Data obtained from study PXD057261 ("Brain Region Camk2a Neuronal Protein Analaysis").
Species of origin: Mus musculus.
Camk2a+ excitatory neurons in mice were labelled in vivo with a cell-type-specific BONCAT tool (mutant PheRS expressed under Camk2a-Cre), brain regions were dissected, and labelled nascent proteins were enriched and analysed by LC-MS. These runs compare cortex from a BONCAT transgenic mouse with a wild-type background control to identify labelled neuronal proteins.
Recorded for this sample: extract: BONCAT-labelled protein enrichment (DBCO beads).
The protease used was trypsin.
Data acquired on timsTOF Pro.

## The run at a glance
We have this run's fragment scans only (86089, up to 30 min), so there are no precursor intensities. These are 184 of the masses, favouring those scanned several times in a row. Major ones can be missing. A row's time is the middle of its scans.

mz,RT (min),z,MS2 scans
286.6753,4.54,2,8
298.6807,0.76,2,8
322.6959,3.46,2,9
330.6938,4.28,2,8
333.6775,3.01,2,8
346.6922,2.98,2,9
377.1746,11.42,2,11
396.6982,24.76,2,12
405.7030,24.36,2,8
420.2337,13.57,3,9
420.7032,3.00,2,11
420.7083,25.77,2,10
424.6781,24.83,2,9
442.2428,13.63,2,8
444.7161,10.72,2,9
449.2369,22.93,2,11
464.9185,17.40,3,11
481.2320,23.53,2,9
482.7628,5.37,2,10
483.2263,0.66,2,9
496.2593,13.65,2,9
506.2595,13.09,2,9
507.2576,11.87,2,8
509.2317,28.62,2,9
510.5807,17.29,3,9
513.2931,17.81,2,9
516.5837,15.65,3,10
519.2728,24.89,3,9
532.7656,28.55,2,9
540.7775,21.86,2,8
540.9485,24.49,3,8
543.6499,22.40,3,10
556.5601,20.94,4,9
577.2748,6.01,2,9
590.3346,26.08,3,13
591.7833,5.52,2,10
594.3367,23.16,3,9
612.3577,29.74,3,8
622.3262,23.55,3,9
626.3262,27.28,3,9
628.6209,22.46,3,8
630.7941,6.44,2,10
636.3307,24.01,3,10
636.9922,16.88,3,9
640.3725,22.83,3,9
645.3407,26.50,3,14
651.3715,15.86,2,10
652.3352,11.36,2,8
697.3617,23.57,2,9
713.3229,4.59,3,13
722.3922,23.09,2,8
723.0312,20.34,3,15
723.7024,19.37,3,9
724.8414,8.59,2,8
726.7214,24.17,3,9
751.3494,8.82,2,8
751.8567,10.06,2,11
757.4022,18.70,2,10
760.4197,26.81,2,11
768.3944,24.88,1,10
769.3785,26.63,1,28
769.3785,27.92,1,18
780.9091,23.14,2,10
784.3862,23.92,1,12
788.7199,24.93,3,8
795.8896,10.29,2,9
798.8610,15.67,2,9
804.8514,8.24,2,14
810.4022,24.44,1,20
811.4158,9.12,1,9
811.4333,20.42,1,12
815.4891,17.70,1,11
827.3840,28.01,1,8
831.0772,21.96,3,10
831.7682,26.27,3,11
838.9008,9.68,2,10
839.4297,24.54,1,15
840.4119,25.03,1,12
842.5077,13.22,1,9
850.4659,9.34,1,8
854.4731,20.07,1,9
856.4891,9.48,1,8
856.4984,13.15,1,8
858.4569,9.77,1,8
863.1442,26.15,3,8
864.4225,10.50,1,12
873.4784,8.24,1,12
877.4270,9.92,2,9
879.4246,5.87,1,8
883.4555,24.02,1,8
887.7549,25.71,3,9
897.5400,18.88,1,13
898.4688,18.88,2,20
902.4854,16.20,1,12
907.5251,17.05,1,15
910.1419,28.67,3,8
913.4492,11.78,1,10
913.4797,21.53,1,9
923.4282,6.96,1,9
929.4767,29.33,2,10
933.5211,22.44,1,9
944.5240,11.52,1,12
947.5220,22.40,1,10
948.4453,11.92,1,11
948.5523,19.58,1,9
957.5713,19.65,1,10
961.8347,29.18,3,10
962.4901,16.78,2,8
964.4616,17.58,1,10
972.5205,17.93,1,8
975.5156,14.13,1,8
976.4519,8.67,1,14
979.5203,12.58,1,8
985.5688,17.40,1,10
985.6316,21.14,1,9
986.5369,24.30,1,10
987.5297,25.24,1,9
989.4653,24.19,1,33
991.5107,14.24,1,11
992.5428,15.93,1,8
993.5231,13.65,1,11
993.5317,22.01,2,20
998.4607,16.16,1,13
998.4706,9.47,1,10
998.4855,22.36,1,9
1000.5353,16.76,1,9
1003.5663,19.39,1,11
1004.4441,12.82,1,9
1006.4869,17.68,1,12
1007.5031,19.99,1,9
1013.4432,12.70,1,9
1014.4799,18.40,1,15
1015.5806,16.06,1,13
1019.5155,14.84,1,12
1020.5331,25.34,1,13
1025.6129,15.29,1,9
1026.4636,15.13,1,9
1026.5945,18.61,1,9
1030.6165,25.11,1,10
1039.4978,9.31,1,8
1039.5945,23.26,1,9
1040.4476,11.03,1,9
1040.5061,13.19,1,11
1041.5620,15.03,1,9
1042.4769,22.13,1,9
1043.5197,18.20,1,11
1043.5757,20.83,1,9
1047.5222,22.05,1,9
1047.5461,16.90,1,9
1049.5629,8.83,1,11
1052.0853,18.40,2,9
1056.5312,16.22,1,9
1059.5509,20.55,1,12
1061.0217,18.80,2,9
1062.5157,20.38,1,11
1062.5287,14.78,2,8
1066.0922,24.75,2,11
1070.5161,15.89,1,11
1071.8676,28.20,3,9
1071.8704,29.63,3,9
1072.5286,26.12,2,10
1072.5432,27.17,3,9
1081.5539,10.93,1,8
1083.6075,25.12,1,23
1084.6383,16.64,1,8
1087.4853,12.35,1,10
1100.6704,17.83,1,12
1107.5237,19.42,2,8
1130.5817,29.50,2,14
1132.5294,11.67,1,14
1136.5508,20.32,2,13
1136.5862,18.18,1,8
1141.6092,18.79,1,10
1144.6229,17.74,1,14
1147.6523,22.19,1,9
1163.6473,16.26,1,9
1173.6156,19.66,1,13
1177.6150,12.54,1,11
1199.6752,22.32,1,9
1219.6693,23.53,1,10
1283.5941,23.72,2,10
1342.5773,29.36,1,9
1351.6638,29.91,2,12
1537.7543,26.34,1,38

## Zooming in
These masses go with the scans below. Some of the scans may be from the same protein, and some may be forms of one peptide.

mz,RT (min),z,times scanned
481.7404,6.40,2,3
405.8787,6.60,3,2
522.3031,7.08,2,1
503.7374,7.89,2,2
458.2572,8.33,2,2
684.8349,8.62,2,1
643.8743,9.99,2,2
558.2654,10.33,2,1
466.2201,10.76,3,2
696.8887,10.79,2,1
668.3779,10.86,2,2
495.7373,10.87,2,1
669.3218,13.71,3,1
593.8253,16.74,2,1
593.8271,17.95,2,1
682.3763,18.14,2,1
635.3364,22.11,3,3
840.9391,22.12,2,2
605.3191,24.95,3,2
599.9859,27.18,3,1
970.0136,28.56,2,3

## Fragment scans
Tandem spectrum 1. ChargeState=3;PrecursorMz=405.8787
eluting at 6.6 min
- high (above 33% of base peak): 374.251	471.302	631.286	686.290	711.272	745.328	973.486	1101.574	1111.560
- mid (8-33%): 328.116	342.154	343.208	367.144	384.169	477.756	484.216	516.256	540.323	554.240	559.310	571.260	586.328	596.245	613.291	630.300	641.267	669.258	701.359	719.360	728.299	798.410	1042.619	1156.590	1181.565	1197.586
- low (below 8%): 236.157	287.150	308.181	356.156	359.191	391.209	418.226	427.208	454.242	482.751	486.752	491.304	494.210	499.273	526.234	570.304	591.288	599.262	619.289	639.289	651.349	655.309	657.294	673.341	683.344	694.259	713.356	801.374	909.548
Fragment matches:
ion	m/z
y3	374.251
y4	471.302
y4^2	236.157
y5	586.328
y6	701.359
y7	798.410
y8^2	477.756
y9	1101.574
b3	418.226
b5	630.300
b6	745.328
y6-H2O	683.344
b6-NH3	728.299
internal-PDD	328.116
internal-RPDD	484.216
internal-FRPD	516.256
Candidate: NFRPDDPARK
Assignment confidence: almost certain, 99%
Source protein: Dynamin-1 (Dnm1, P39053)

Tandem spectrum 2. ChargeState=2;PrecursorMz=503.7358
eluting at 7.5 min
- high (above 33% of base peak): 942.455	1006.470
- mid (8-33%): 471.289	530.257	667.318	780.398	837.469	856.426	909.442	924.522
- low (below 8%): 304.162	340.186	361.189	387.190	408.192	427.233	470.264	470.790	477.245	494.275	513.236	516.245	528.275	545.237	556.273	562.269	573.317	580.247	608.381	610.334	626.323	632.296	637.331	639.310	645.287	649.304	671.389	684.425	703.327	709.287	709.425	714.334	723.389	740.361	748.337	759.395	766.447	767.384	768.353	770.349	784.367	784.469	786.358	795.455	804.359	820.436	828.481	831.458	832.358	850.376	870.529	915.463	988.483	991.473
Fragment matches:
ion	m/z
y2	304.162
y4	580.247
y5	709.287
b3	427.233
b4	556.273
b6	832.358
y4-CH4SO	516.245
y5-CH4SO	645.287
b5-CH4SO	639.310
b6-CH4SO	768.353
a6	804.359
precursor	1006.470
Candidate: [Formyl]-LREEM[Oxidation]ER
Assignment confidence: less likely, 35%
Source protein: Dynamin-1 (Dnm1, P39053) (or a close relative), if the peptide is right

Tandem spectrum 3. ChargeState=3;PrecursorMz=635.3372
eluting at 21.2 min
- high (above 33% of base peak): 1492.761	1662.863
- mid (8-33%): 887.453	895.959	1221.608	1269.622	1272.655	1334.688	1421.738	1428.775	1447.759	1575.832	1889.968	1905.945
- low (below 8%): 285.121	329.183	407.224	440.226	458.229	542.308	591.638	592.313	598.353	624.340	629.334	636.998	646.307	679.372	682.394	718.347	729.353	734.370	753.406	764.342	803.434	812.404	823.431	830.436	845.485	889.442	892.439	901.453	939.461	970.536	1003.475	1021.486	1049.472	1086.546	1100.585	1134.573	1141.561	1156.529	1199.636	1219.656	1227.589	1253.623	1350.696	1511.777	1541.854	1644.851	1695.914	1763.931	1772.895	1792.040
Fragment matches:
ion	m/z
y6	764.342
y7	892.439
y8	1021.486
y9	1134.573
y10	1221.608
y11	1334.688
y12	1447.759
y13	1575.832
y14	1662.863
y15^2	895.959
b3	329.183
y8-H2O	1003.475
y14-H2O	1644.851
y14-NH3^2	823.431
y15-H2O	1772.895
y15-NH3^2	887.453
precursor-H2O^3	629.334
Candidate: LQSQLLSIEKEVD[Dehydrated]EYK
Assignment confidence: about even, 50%
Alternative assignments: LQSQLLSIEKEVDE[Dehydrated]YK (less likely, 20%); LQSQLLSIEKE[Dehydrated]VDEYK (less likely, 20%)
Positional isomers that this scan does not fully resolve.
Source protein: Dynamin-1 (Dnm1, P39053)

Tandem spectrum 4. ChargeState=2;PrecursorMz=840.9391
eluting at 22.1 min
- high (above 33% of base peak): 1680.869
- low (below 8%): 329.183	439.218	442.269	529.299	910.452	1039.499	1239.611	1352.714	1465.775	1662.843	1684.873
Fragment matches:
ion	m/z
y3	439.218
y7	910.452
y8	1039.499
y10	1239.611
y11	1352.714
y12	1465.775
b3	329.183
b4	442.269
b5	529.299
precursor	1680.869
Candidate: SQLLSIEKEVDEYK
Assignment confidence: almost certain, 99%
Source protein: Dynamin-1 (Dnm1, P39053)

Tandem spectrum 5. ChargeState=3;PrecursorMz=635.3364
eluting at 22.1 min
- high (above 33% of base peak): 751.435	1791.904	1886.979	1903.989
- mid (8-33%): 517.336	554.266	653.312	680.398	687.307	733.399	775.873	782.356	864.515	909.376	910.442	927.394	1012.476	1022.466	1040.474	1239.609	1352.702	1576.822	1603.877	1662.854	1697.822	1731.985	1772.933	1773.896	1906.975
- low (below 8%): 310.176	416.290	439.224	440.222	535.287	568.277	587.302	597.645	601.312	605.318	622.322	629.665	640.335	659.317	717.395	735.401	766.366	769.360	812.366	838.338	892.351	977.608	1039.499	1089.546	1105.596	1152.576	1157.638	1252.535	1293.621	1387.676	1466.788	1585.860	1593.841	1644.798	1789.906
Relative to scan 4, the neutral mass is about 223.12 Da heavier. Shared peaks include scan 4's y7, y8, y10 and y11.
Fragment matches:
ion	m/z
y2	310.176
y5	653.312
y6	782.356
y7	910.442
y8	1039.499
y9	1152.576
y10	1239.609
y11	1352.702
y13	1593.841
y14	1662.854
y15^3	597.645
b4	439.224
b13^2	733.399
y8-NH3	1022.466
y9-NH3^2	568.277
y15-NH3	1773.896
b5-NH3	535.287
b7-NH3	735.401
b14-H2O	1576.822
precursor-NH3^3	629.665
precursor	1903.989
Candidate: LQS[Dehydrated]QLLSIEKEVDEYK
Assignment confidence: highly likely, 85%
Source protein: Dynamin-1 (Dnm1, P39053)

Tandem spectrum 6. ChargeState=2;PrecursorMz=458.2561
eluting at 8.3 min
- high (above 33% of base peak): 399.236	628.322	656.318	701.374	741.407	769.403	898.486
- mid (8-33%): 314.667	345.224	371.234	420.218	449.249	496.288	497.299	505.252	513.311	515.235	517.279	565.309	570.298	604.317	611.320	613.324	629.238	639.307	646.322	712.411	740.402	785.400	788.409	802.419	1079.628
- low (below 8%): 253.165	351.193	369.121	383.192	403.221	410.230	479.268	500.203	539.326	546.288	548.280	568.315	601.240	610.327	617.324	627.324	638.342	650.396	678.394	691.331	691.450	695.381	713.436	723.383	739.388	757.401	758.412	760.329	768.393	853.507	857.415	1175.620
Fragment matches:
ion	m/z
y4	517.279
y5	646.322
y6	802.419
b3	399.236
b4	496.288
b5	656.318
b6	769.403
y6-NH3	785.400
b2-NH3	253.165
a5	628.322
a6	741.407
precursor-H2O^2	449.249
Candidate: IREPC[Carbamidomethyl]LK
Assignment confidence: almost certain, 99%
Source protein: Dynamin-1 (Dnm1, P39053)
Likely interfering peptide: RGLQDGLR/2 at m/z 457.76, with y3 345.224, b5 570.298, b6 627.324, b7 740.402, y7 758.412

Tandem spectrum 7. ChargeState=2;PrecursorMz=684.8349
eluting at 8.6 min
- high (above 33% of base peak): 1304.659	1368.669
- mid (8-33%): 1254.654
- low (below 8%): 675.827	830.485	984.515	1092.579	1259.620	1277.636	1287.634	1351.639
Fragment matches:
ion	m/z
y6	830.485
y8	1092.579
precursor-H2O^2	675.827
Candidate: M[Oxidation]EFDEKELRR
Assignment confidence: about even, 60%
Source protein: Dynamin-1 (Dnm1, P39053), if the peptide is right

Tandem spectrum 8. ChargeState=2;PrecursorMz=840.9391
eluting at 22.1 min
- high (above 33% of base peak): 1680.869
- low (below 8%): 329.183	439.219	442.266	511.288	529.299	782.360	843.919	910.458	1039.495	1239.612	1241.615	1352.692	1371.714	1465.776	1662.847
Same precursor as scan 4 and at about the same time. The peaks in common include scan 4's b4, b5, y3, y7, y8, y10, y11 and y12.
Fragment matches:
ion	m/z
y3	439.219
y6	782.360
y7	910.458
y8	1039.495
y10	1239.612
y11	1352.692
y12	1465.776
b3	329.183
b4	442.266
b5	529.299
b12	1371.714
b5-H2O	511.288
precursor	1680.869
Candidate: SQLLSIEKEVDEYK
Assignment confidence: almost certain, 99%
Source protein: Dynamin-1 (Dnm1, P39053)

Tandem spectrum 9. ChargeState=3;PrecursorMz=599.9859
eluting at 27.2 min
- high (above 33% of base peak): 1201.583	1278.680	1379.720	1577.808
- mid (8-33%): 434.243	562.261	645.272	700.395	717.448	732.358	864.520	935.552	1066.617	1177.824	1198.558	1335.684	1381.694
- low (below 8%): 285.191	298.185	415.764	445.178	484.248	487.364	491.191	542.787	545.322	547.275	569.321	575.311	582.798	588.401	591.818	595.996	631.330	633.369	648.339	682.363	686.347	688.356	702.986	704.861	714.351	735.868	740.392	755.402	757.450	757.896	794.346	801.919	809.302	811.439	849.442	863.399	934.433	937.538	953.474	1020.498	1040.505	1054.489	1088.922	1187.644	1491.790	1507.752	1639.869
Fragment matches:
ion	m/z
y4	487.364
y5	588.401
y6	717.448
y7	864.520
y8	935.552
y9	1066.617
y11	1278.680
y12	1379.720
y14	1639.869
b7	732.358
b8	863.399
b9	934.433
y10-NH3^2	582.798
y11-NH3^2	631.330
y14-H2O^2	811.439
b7-H2O	714.351
internal-TPDM	445.178
Candidate: TGLFTPDMAFETIVKK
Assignment confidence: almost certain, 99%
Source protein: Dynamin-1 (Dnm1, P39053)

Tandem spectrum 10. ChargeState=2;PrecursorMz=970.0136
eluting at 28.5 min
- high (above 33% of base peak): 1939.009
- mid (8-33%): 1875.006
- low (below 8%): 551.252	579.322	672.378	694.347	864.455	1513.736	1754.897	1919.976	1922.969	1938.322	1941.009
Fragment matches:
ion	m/z
y4	579.322
y5	694.347
y7	864.455
y12	1513.736
y14	1754.897
b6	672.378
precursor	1939.009
Candidate: ALLQM[Oxidation]VQQFAVDFEKR
Assignment confidence: highly likely, 90%
Source protein: Dynamin-1 (Dnm1, P39053) (or a close relative)

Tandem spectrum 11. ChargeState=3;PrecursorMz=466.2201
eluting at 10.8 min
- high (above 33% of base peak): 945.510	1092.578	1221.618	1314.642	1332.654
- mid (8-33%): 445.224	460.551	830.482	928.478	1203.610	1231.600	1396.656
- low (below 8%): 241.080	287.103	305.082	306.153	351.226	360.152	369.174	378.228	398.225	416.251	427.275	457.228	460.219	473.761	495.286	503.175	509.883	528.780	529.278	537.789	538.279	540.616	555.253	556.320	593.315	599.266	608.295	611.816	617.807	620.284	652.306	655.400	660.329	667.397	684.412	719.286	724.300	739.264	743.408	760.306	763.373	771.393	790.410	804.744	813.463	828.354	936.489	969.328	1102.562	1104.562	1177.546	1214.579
Fragment matches:
ion	m/z
y5^2	351.226
y6	830.482
y7	945.510
y8	1092.578
y9	1221.618
b2	305.082
y3-NH3	427.275
y4-NH3	556.320
y5-NH3	684.412
y6-NH3	813.463
y7-NH3	928.478
y8-H2O^2	537.789
y8-NH3^2	538.279
y9-H2O	1203.610
b2-CH4SO	241.080
b4-CH4SO	503.175
precursor-H2O^3	460.219
precursor-NH3^3	460.551
precursor	1396.656
Candidate: [Formyl]-M[Oxidation]EFDEKELRR
Assignment confidence: highly likely, 90%
Source protein: Dynamin-1 (Dnm1, P39053)

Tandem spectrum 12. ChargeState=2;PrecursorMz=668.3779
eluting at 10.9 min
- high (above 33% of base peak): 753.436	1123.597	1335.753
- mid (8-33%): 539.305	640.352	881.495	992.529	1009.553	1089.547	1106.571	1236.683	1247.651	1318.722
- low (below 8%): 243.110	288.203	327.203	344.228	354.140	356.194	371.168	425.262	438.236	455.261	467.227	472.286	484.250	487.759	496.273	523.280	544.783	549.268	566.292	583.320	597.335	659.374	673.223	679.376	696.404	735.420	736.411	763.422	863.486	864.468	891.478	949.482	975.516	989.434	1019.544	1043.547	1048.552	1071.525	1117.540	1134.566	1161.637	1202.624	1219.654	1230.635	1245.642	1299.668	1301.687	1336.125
Fragment matches:
ion	m/z
y2	288.203
y3	425.262
y4	539.305
y5	640.352
y6	753.436
y7	881.495
y8	1009.553
y9	1123.597
y10	1236.683
b3	327.203
b4	455.261
b5	583.320
b6	696.404
b9	1048.552
b10	1161.637
y6-H2O	735.420
y6-NH3	736.411
y7-H2O	863.486
y7-NH3	864.468
y8-NH3	992.529
y8-H2O^2	496.273
y9-NH3	1106.571
y10-NH3	1219.654
b4-NH3	438.236
b5-NH3	566.292
b6-NH3	679.376
precursor-H2O^2	659.374
precursor	1335.753
internal-NQ	243.110
internal-LNQ	356.194
internal-NQQ	371.168
internal-LNQQ	484.250
Candidate: VLNQQLTNHIR
Assignment confidence: almost certain, 99%
Source protein: Dynamin-1 (Dnm1, P39053) (or a close relative)

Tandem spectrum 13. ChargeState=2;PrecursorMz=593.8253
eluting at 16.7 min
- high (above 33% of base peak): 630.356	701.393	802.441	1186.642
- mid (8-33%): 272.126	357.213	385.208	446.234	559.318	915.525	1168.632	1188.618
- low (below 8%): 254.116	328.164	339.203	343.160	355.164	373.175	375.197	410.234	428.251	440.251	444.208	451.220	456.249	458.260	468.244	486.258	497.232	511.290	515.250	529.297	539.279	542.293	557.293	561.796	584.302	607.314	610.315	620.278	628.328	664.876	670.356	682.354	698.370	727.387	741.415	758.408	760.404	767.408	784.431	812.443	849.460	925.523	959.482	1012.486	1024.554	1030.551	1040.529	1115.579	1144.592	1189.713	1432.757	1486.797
Fragment matches:
ion	m/z
y3	375.197
y4	446.234
y5	559.318
y6	630.356
y7	701.393
y8	802.441
y9	915.525
y9^2	458.260
y10	1030.551
b2	272.126
b3	385.208
b4	486.258
b5	557.293
b6	628.328
b7	741.415
b8	812.443
y5-NH3	542.293
y8-H2O	784.431
b2-H2O	254.116
b4-H2O	468.244
b5-H2O	539.279
b6-H2O	610.315
a3	357.213
a5	529.297
precursor	1186.642
Candidate: [Formyl]-KDITAALAAER
Assignment confidence: about even, 45%
Alternative assignments: K[Formyl]DITAALAAER (about even, 45%)
Positional isomers that this scan does not fully resolve.
Source protein: Dynamin-1 (Dnm1, P39053)

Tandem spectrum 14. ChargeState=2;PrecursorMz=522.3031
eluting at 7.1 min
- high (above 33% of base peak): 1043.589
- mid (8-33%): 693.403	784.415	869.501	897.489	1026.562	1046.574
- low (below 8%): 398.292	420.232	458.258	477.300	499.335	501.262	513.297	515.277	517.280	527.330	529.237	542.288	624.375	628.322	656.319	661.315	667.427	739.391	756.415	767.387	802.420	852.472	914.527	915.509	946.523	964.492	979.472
Relative to scan 6, this peptide measures about 128.09 Da heavier. Shared peaks include scan 6's y4 and y6. Moved by the same mass: scan 6's b3 to 527.330 (b4 here), b4 to 624.375 (b5 here), b5 to 784.415 (b6 here), b6 to 897.489 (b7 here).
Fragment matches:
ion	m/z
y3	420.232
y4	517.280
y6	802.420
y7	915.509
y7^2	458.258
b3	398.292
b4	527.330
b5	624.375
b6	784.415
b7	897.489
y5-H2O	628.322
b6-NH3	767.387
a4	499.335
a6	756.415
a7	869.501
precursor-H2O^2	513.297
Candidate: KIREPC[Carbamidomethyl]LK
Assignment confidence: almost certain, 99%
Source protein: Dynamin-1 (Dnm1, P39053)

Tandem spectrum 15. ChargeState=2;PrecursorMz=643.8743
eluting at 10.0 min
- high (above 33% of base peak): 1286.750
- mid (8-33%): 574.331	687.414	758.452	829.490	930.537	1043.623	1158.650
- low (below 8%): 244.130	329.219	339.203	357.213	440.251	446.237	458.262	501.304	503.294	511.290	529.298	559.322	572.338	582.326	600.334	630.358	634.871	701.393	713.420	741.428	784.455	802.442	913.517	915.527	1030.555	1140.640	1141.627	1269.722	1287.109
Fragment matches:
ion	m/z
y4	503.294
y5	574.331
y6	687.414
y7	758.452
y8	829.490
y9	930.537
y10	1043.623
y11	1158.650
b2	244.130
b3	357.213
b4	458.262
b5	529.298
b6	600.334
b7	713.420
b8	784.455
b11	1140.640
y7-NH3	741.428
y9-NH3	913.517
y11-NH3	1141.627
b3-H2O	339.203
b4-H2O	440.251
b5-H2O	511.290
b6-H2O	582.326
a3	329.219
a5	501.304
a6	572.338
precursor-H2O^2	634.871
precursor	1286.750
Candidate: KDITAALAAERK
Assignment confidence: almost certain, 99%
Source protein: Dynamin-1 (Dnm1, P39053)

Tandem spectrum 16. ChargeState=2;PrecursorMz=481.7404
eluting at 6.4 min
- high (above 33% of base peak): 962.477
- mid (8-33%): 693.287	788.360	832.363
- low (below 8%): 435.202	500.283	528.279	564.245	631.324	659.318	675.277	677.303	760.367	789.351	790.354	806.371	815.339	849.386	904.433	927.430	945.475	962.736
Fragment matches:
ion	m/z
y3	435.202
y4	564.245
y5	693.287
y6	849.386
b4	528.279
b5	659.318
b6	788.360
y5-H2O	675.277
y6-NH3	832.363
a4	500.283
a5	631.324
a6	760.367
precursor	962.477
Candidate: LREEMER
Assignment confidence: almost certain, 99%
Source protein: Dynamin-1 (Dnm1, P39053) (or a close relative)

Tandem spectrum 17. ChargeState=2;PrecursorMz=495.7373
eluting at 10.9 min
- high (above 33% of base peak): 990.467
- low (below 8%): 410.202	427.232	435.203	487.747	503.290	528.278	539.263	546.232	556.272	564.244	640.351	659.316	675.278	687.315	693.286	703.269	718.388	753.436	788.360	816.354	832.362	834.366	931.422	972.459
Compared with scan 16, the neutral mass is about 27.99 Da heavier. Shared peaks include scan 16's y3, y4 and y5. Shifted by that mass: that scan's b4 to 556.272, b5 to 687.315, b6 to 816.354.
Fragment matches:
ion	m/z
y3	435.203
y4	564.244
y5	693.286
b3	427.232
b4	556.272
b5	687.315
b6	816.354
y4-H2O	546.232
y5-H2O	675.278
y6-NH3	832.362
b3-NH3	410.202
a4	528.278
a5	659.316
a6	788.360
precursor	990.467
Candidate: [Formyl]-LREEMER
Assignment confidence: highly likely, 85%
Source protein: Dynamin-1 (Dnm1, P39053) (or a close relative)

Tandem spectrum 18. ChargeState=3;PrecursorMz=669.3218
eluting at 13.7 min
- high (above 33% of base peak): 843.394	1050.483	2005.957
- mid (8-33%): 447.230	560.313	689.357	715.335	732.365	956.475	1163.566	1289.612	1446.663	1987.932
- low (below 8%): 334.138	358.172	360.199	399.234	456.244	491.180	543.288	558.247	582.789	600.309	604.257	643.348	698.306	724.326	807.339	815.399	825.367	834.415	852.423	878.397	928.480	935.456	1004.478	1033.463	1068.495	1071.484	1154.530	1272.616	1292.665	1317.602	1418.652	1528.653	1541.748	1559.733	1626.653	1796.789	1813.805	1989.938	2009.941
Fragment matches:
ion	m/z
y4	360.199
y5	447.230
y6	560.313
y7	689.357
y8	852.423
y9	935.456
y10	1050.483
y11	1163.566
b3	399.234
b5	543.288
b6	600.309
b7	715.335
b7^2	358.172
b8	843.394
b9	956.475
b12	1317.602
b14	1559.733
y8-H2O	834.415
y10-NH3	1033.463
b7-NH3	698.306
a8	815.399
a9	928.480
a12	1289.612
precursor	2005.957
internal-DT[Dehydrated]YE	491.180
Candidate: RIEGSGDQIDT[Dehydrated]YELSGGAR
Assignment confidence: more likely than not, 65%
Alternative assignments: RIEGSGDQID[Dehydrated]TYELSGGAR (less likely, 20%)
Positional isomers that this scan does not fully resolve.
Source protein: Dynamin-1 (Dnm1, P39053)

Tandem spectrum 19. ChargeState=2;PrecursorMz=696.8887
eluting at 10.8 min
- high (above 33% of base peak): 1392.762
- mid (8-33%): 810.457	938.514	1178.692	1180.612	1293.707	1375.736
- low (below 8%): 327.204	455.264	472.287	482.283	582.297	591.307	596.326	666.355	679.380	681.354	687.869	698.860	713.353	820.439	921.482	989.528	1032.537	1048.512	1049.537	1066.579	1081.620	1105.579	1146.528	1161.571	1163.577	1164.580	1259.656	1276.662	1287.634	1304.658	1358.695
Compared with scan 12, this peptide measures about 57.02 Da heavier. Recurring here: that scan's b3 and b4. Moved by the same mass: scan 12's b9 to 1105.579, y3 to 482.283, y4 to 596.326, y6 to 810.457, y7 to 938.514.
Fragment matches:
ion	m/z
y3	482.283
y4	596.326
y6	810.457
y7	938.514
y8	1066.579
y9	1180.612
y10	1293.707
b3	327.204
b4	455.264
b9	1105.579
y7-NH3	921.482
y8-NH3	1049.537
y9-NH3	1163.577
y9-NH3^2	582.297
y10-NH3	1276.662
b6-NH3	679.380
Candidate: VLNQQLTNH[Carbamidomethyl]IR
Assignment confidence: highly likely, 90%
Source protein: Dynamin-1 (Dnm1, P39053) (or a close relative)

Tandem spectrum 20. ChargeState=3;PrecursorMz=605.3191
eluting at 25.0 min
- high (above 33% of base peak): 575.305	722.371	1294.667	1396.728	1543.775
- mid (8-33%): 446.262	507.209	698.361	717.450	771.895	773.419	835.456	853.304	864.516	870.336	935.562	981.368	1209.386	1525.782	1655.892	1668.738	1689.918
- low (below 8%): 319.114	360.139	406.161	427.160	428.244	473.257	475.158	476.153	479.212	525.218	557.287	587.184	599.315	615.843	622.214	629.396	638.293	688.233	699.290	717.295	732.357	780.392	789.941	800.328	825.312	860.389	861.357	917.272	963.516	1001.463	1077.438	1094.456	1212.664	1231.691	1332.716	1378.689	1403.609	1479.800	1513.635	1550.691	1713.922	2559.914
Compared with scan 9, this peptide measures about 16.00 Da heavier. Shared peaks include scan 9's b7, y6, y7 and y8. Moved by the same mass: scan 9's y11 to 1294.667, y14 to 1655.892.
Fragment matches:
ion	m/z
y6	717.450
y7	864.516
y8	935.562
y10^2	599.315
y11	1294.667
y12^2	698.361
y13^2	771.895
y14	1655.892
b7	732.357
y12-NH3	1378.689
y13-NH3	1525.782
Candidate: TGLFTPDM[Oxidation]AFETIVKK
Assignment confidence: almost certain, 99%
Source protein: Dynamin-1 (Dnm1, P39053)

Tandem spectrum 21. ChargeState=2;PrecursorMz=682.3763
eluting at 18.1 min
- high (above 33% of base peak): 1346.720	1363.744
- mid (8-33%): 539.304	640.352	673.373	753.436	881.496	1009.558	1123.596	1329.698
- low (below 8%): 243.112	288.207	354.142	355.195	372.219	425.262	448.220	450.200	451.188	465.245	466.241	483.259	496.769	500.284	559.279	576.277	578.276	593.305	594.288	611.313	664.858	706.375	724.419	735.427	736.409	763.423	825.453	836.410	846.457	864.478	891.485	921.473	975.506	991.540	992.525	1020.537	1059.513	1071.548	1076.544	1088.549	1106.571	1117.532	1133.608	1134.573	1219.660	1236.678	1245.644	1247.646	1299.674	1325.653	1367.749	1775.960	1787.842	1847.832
Relative to scan 12, the neutral mass is about 28.00 Da heavier. Shared peaks include scan 12's y3, y4, y5, y6, y7, y8, y9 and y10. Moved by the same mass: scan 12's b3 to 355.195, b4 to 483.259, b5 to 611.313, b9 to 1076.544.
Fragment matches:
ion	m/z
y2	288.207
y3	425.262
y4	539.304
y5	640.352
y6	753.436
y7	881.496
y8	1009.558
y9	1123.596
y10	1236.678
b3	355.195
b4	483.259
b5	611.313
b7	825.453
b9	1076.544
y6-H2O	735.427
y6-NH3	736.409
y7-NH3	864.478
y8-H2O	991.540
y8-NH3	992.525
y8-NH3^2	496.769
y9-NH3	1106.571
y10-NH3	1219.660
b4-H2O	465.245
b5-H2O	593.305
b5-NH3	594.288
b8-H2O	921.473
b9-NH3	1059.513
precursor-H2O^2	673.373
precursor	1363.744
internal-LTNH	466.241
Candidate: [Formyl]-VLNQQLTNHIR
Assignment confidence: highly likely, 85%
Source protein: Dynamin-1 (Dnm1, P39053) (or a close relative)

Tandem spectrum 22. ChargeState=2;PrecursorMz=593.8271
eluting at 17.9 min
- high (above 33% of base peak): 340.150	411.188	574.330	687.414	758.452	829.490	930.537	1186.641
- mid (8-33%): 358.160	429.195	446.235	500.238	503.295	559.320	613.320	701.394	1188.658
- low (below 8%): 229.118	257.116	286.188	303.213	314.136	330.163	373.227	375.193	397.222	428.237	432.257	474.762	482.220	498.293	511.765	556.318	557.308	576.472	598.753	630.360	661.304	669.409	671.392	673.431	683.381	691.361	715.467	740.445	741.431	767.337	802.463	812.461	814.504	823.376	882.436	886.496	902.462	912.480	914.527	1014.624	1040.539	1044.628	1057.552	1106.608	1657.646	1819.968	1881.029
Compared with scan 15, this peptide measures about 100.09 Da lighter. Recurring here: that scan's y4, y5, y6, y7, y8 and y9. Shifted by that mass: that scan's b3 to 257.116 (b2 here), b4 to 358.160 (b3 here), b5 to 429.195 (b4 here), b6 to 500.238 (b5 here), b7 to 613.320 (b6 here).
Fragment matches:
ion	m/z
y2	303.213
y3	432.257
y4	503.295
y5	574.330
y6	687.414
y7	758.452
y8	829.490
y9	930.537
b2	257.116
b3	358.160
b4	429.195
b5	500.238
b6	613.320
b10	1040.539
y2-NH3	286.188
y5-H2O	556.318
y5-NH3	557.308
y6-H2O	669.409
y7-H2O	740.445
y7-NH3	741.431
y8-NH3	812.461
b3-H2O	340.150
b4-H2O	411.188
b5-H2O	482.220
b10-H2O^2	511.765
a2	229.118
a3	330.163
precursor	1186.641
Candidate: [Formyl]-DITAALAAERK
Assignment confidence: highly likely, 85%
Source protein: Dynamin-1 (Dnm1, P39053)

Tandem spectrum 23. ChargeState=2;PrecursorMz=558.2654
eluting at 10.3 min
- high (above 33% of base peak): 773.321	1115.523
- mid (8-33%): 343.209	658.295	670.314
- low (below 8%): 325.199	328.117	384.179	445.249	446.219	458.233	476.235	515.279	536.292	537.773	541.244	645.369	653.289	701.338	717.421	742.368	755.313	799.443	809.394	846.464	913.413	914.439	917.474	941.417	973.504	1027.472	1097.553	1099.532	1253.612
Fragment matches:
ion	m/z
y3	343.209
y4	458.233
y6	670.314
y8	973.504
b3	446.219
b5	658.295
b6	773.321
b8	941.417
y3-H2O	325.199
y6-NH3	653.289
y7-NH3	809.394
b6-H2O	755.313
a8	913.413
precursor	1115.523
internal-PDD	328.117
Candidate: [Formyl]-NFRPDDPAR
Assignment confidence: more likely than not, 70%
Source protein: Dynamin-1 (Dnm1, P39053), if the peptide is right

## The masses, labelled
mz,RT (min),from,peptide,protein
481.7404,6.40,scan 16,LREEMER,Dnm1 (or a close relative)
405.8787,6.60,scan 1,NFRPDDPARK,Dnm1
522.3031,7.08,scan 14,KIREPC[Carbamidomethyl]LK,Dnm1
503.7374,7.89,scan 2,[Formyl]-LREEM[Oxidation]ER (only a guess),"Dnm1 (or a close relative), if the peptide is right"
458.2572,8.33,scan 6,IREPC[Carbamidomethyl]LK,Dnm1
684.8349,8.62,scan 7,M[Oxidation]EFDEKELRR (uncertain),"Dnm1, if the peptide is right"
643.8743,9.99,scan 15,KDITAALAAERK,Dnm1
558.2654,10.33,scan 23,[Formyl]-NFRPDDPAR (uncertain),"Dnm1, if the peptide is right"
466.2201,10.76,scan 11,[Formyl]-M[Oxidation]EFDEKELRR,Dnm1
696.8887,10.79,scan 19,VLNQQLTNH[Carbamidomethyl]IR,Dnm1 (or a close relative)
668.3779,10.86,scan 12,VLNQQLTNHIR,Dnm1 (or a close relative)
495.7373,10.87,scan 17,[Formyl]-LREEMER,Dnm1 (or a close relative)
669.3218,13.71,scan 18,RIEGSGDQIDT[Dehydrated]YELSGGAR (site uncertain),Dnm1
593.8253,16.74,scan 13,[Formyl]-KDITAALAAER (site uncertain),Dnm1
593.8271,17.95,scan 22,[Formyl]-DITAALAAERK,Dnm1
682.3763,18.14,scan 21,[Formyl]-VLNQQLTNHIR,Dnm1 (or a close relative)
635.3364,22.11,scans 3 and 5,LQS[Dehydrated]QLLSIEKEVDEYK,Dnm1
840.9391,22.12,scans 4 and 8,SQLLSIEKEVDEYK,Dnm1
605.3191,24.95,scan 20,TGLFTPDM[Oxidation]AFETIVKK,Dnm1
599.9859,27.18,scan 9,TGLFTPDMAFETIVKK,Dnm1
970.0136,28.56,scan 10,ALLQM[Oxidation]VQQFAVDFEKR,Dnm1 (or a close relative)

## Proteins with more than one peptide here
- Scans 1, 3, 4, 5, 6, 8, 9, 10, 11, 12, 13, 14, 15, 16, 17, 18, 19, 20, 21 and 22: 14 peptides of Dynamin-1 (Dnm1, P39053). These scans cover residues 246-257, 280-290, 300-325, 328-361, 377-386, 400-415, 419-426 and 452-458 of its 867 residues. 3 of the peptides could also come from a close relative. Scans 2, 7 and 23 may belong here too.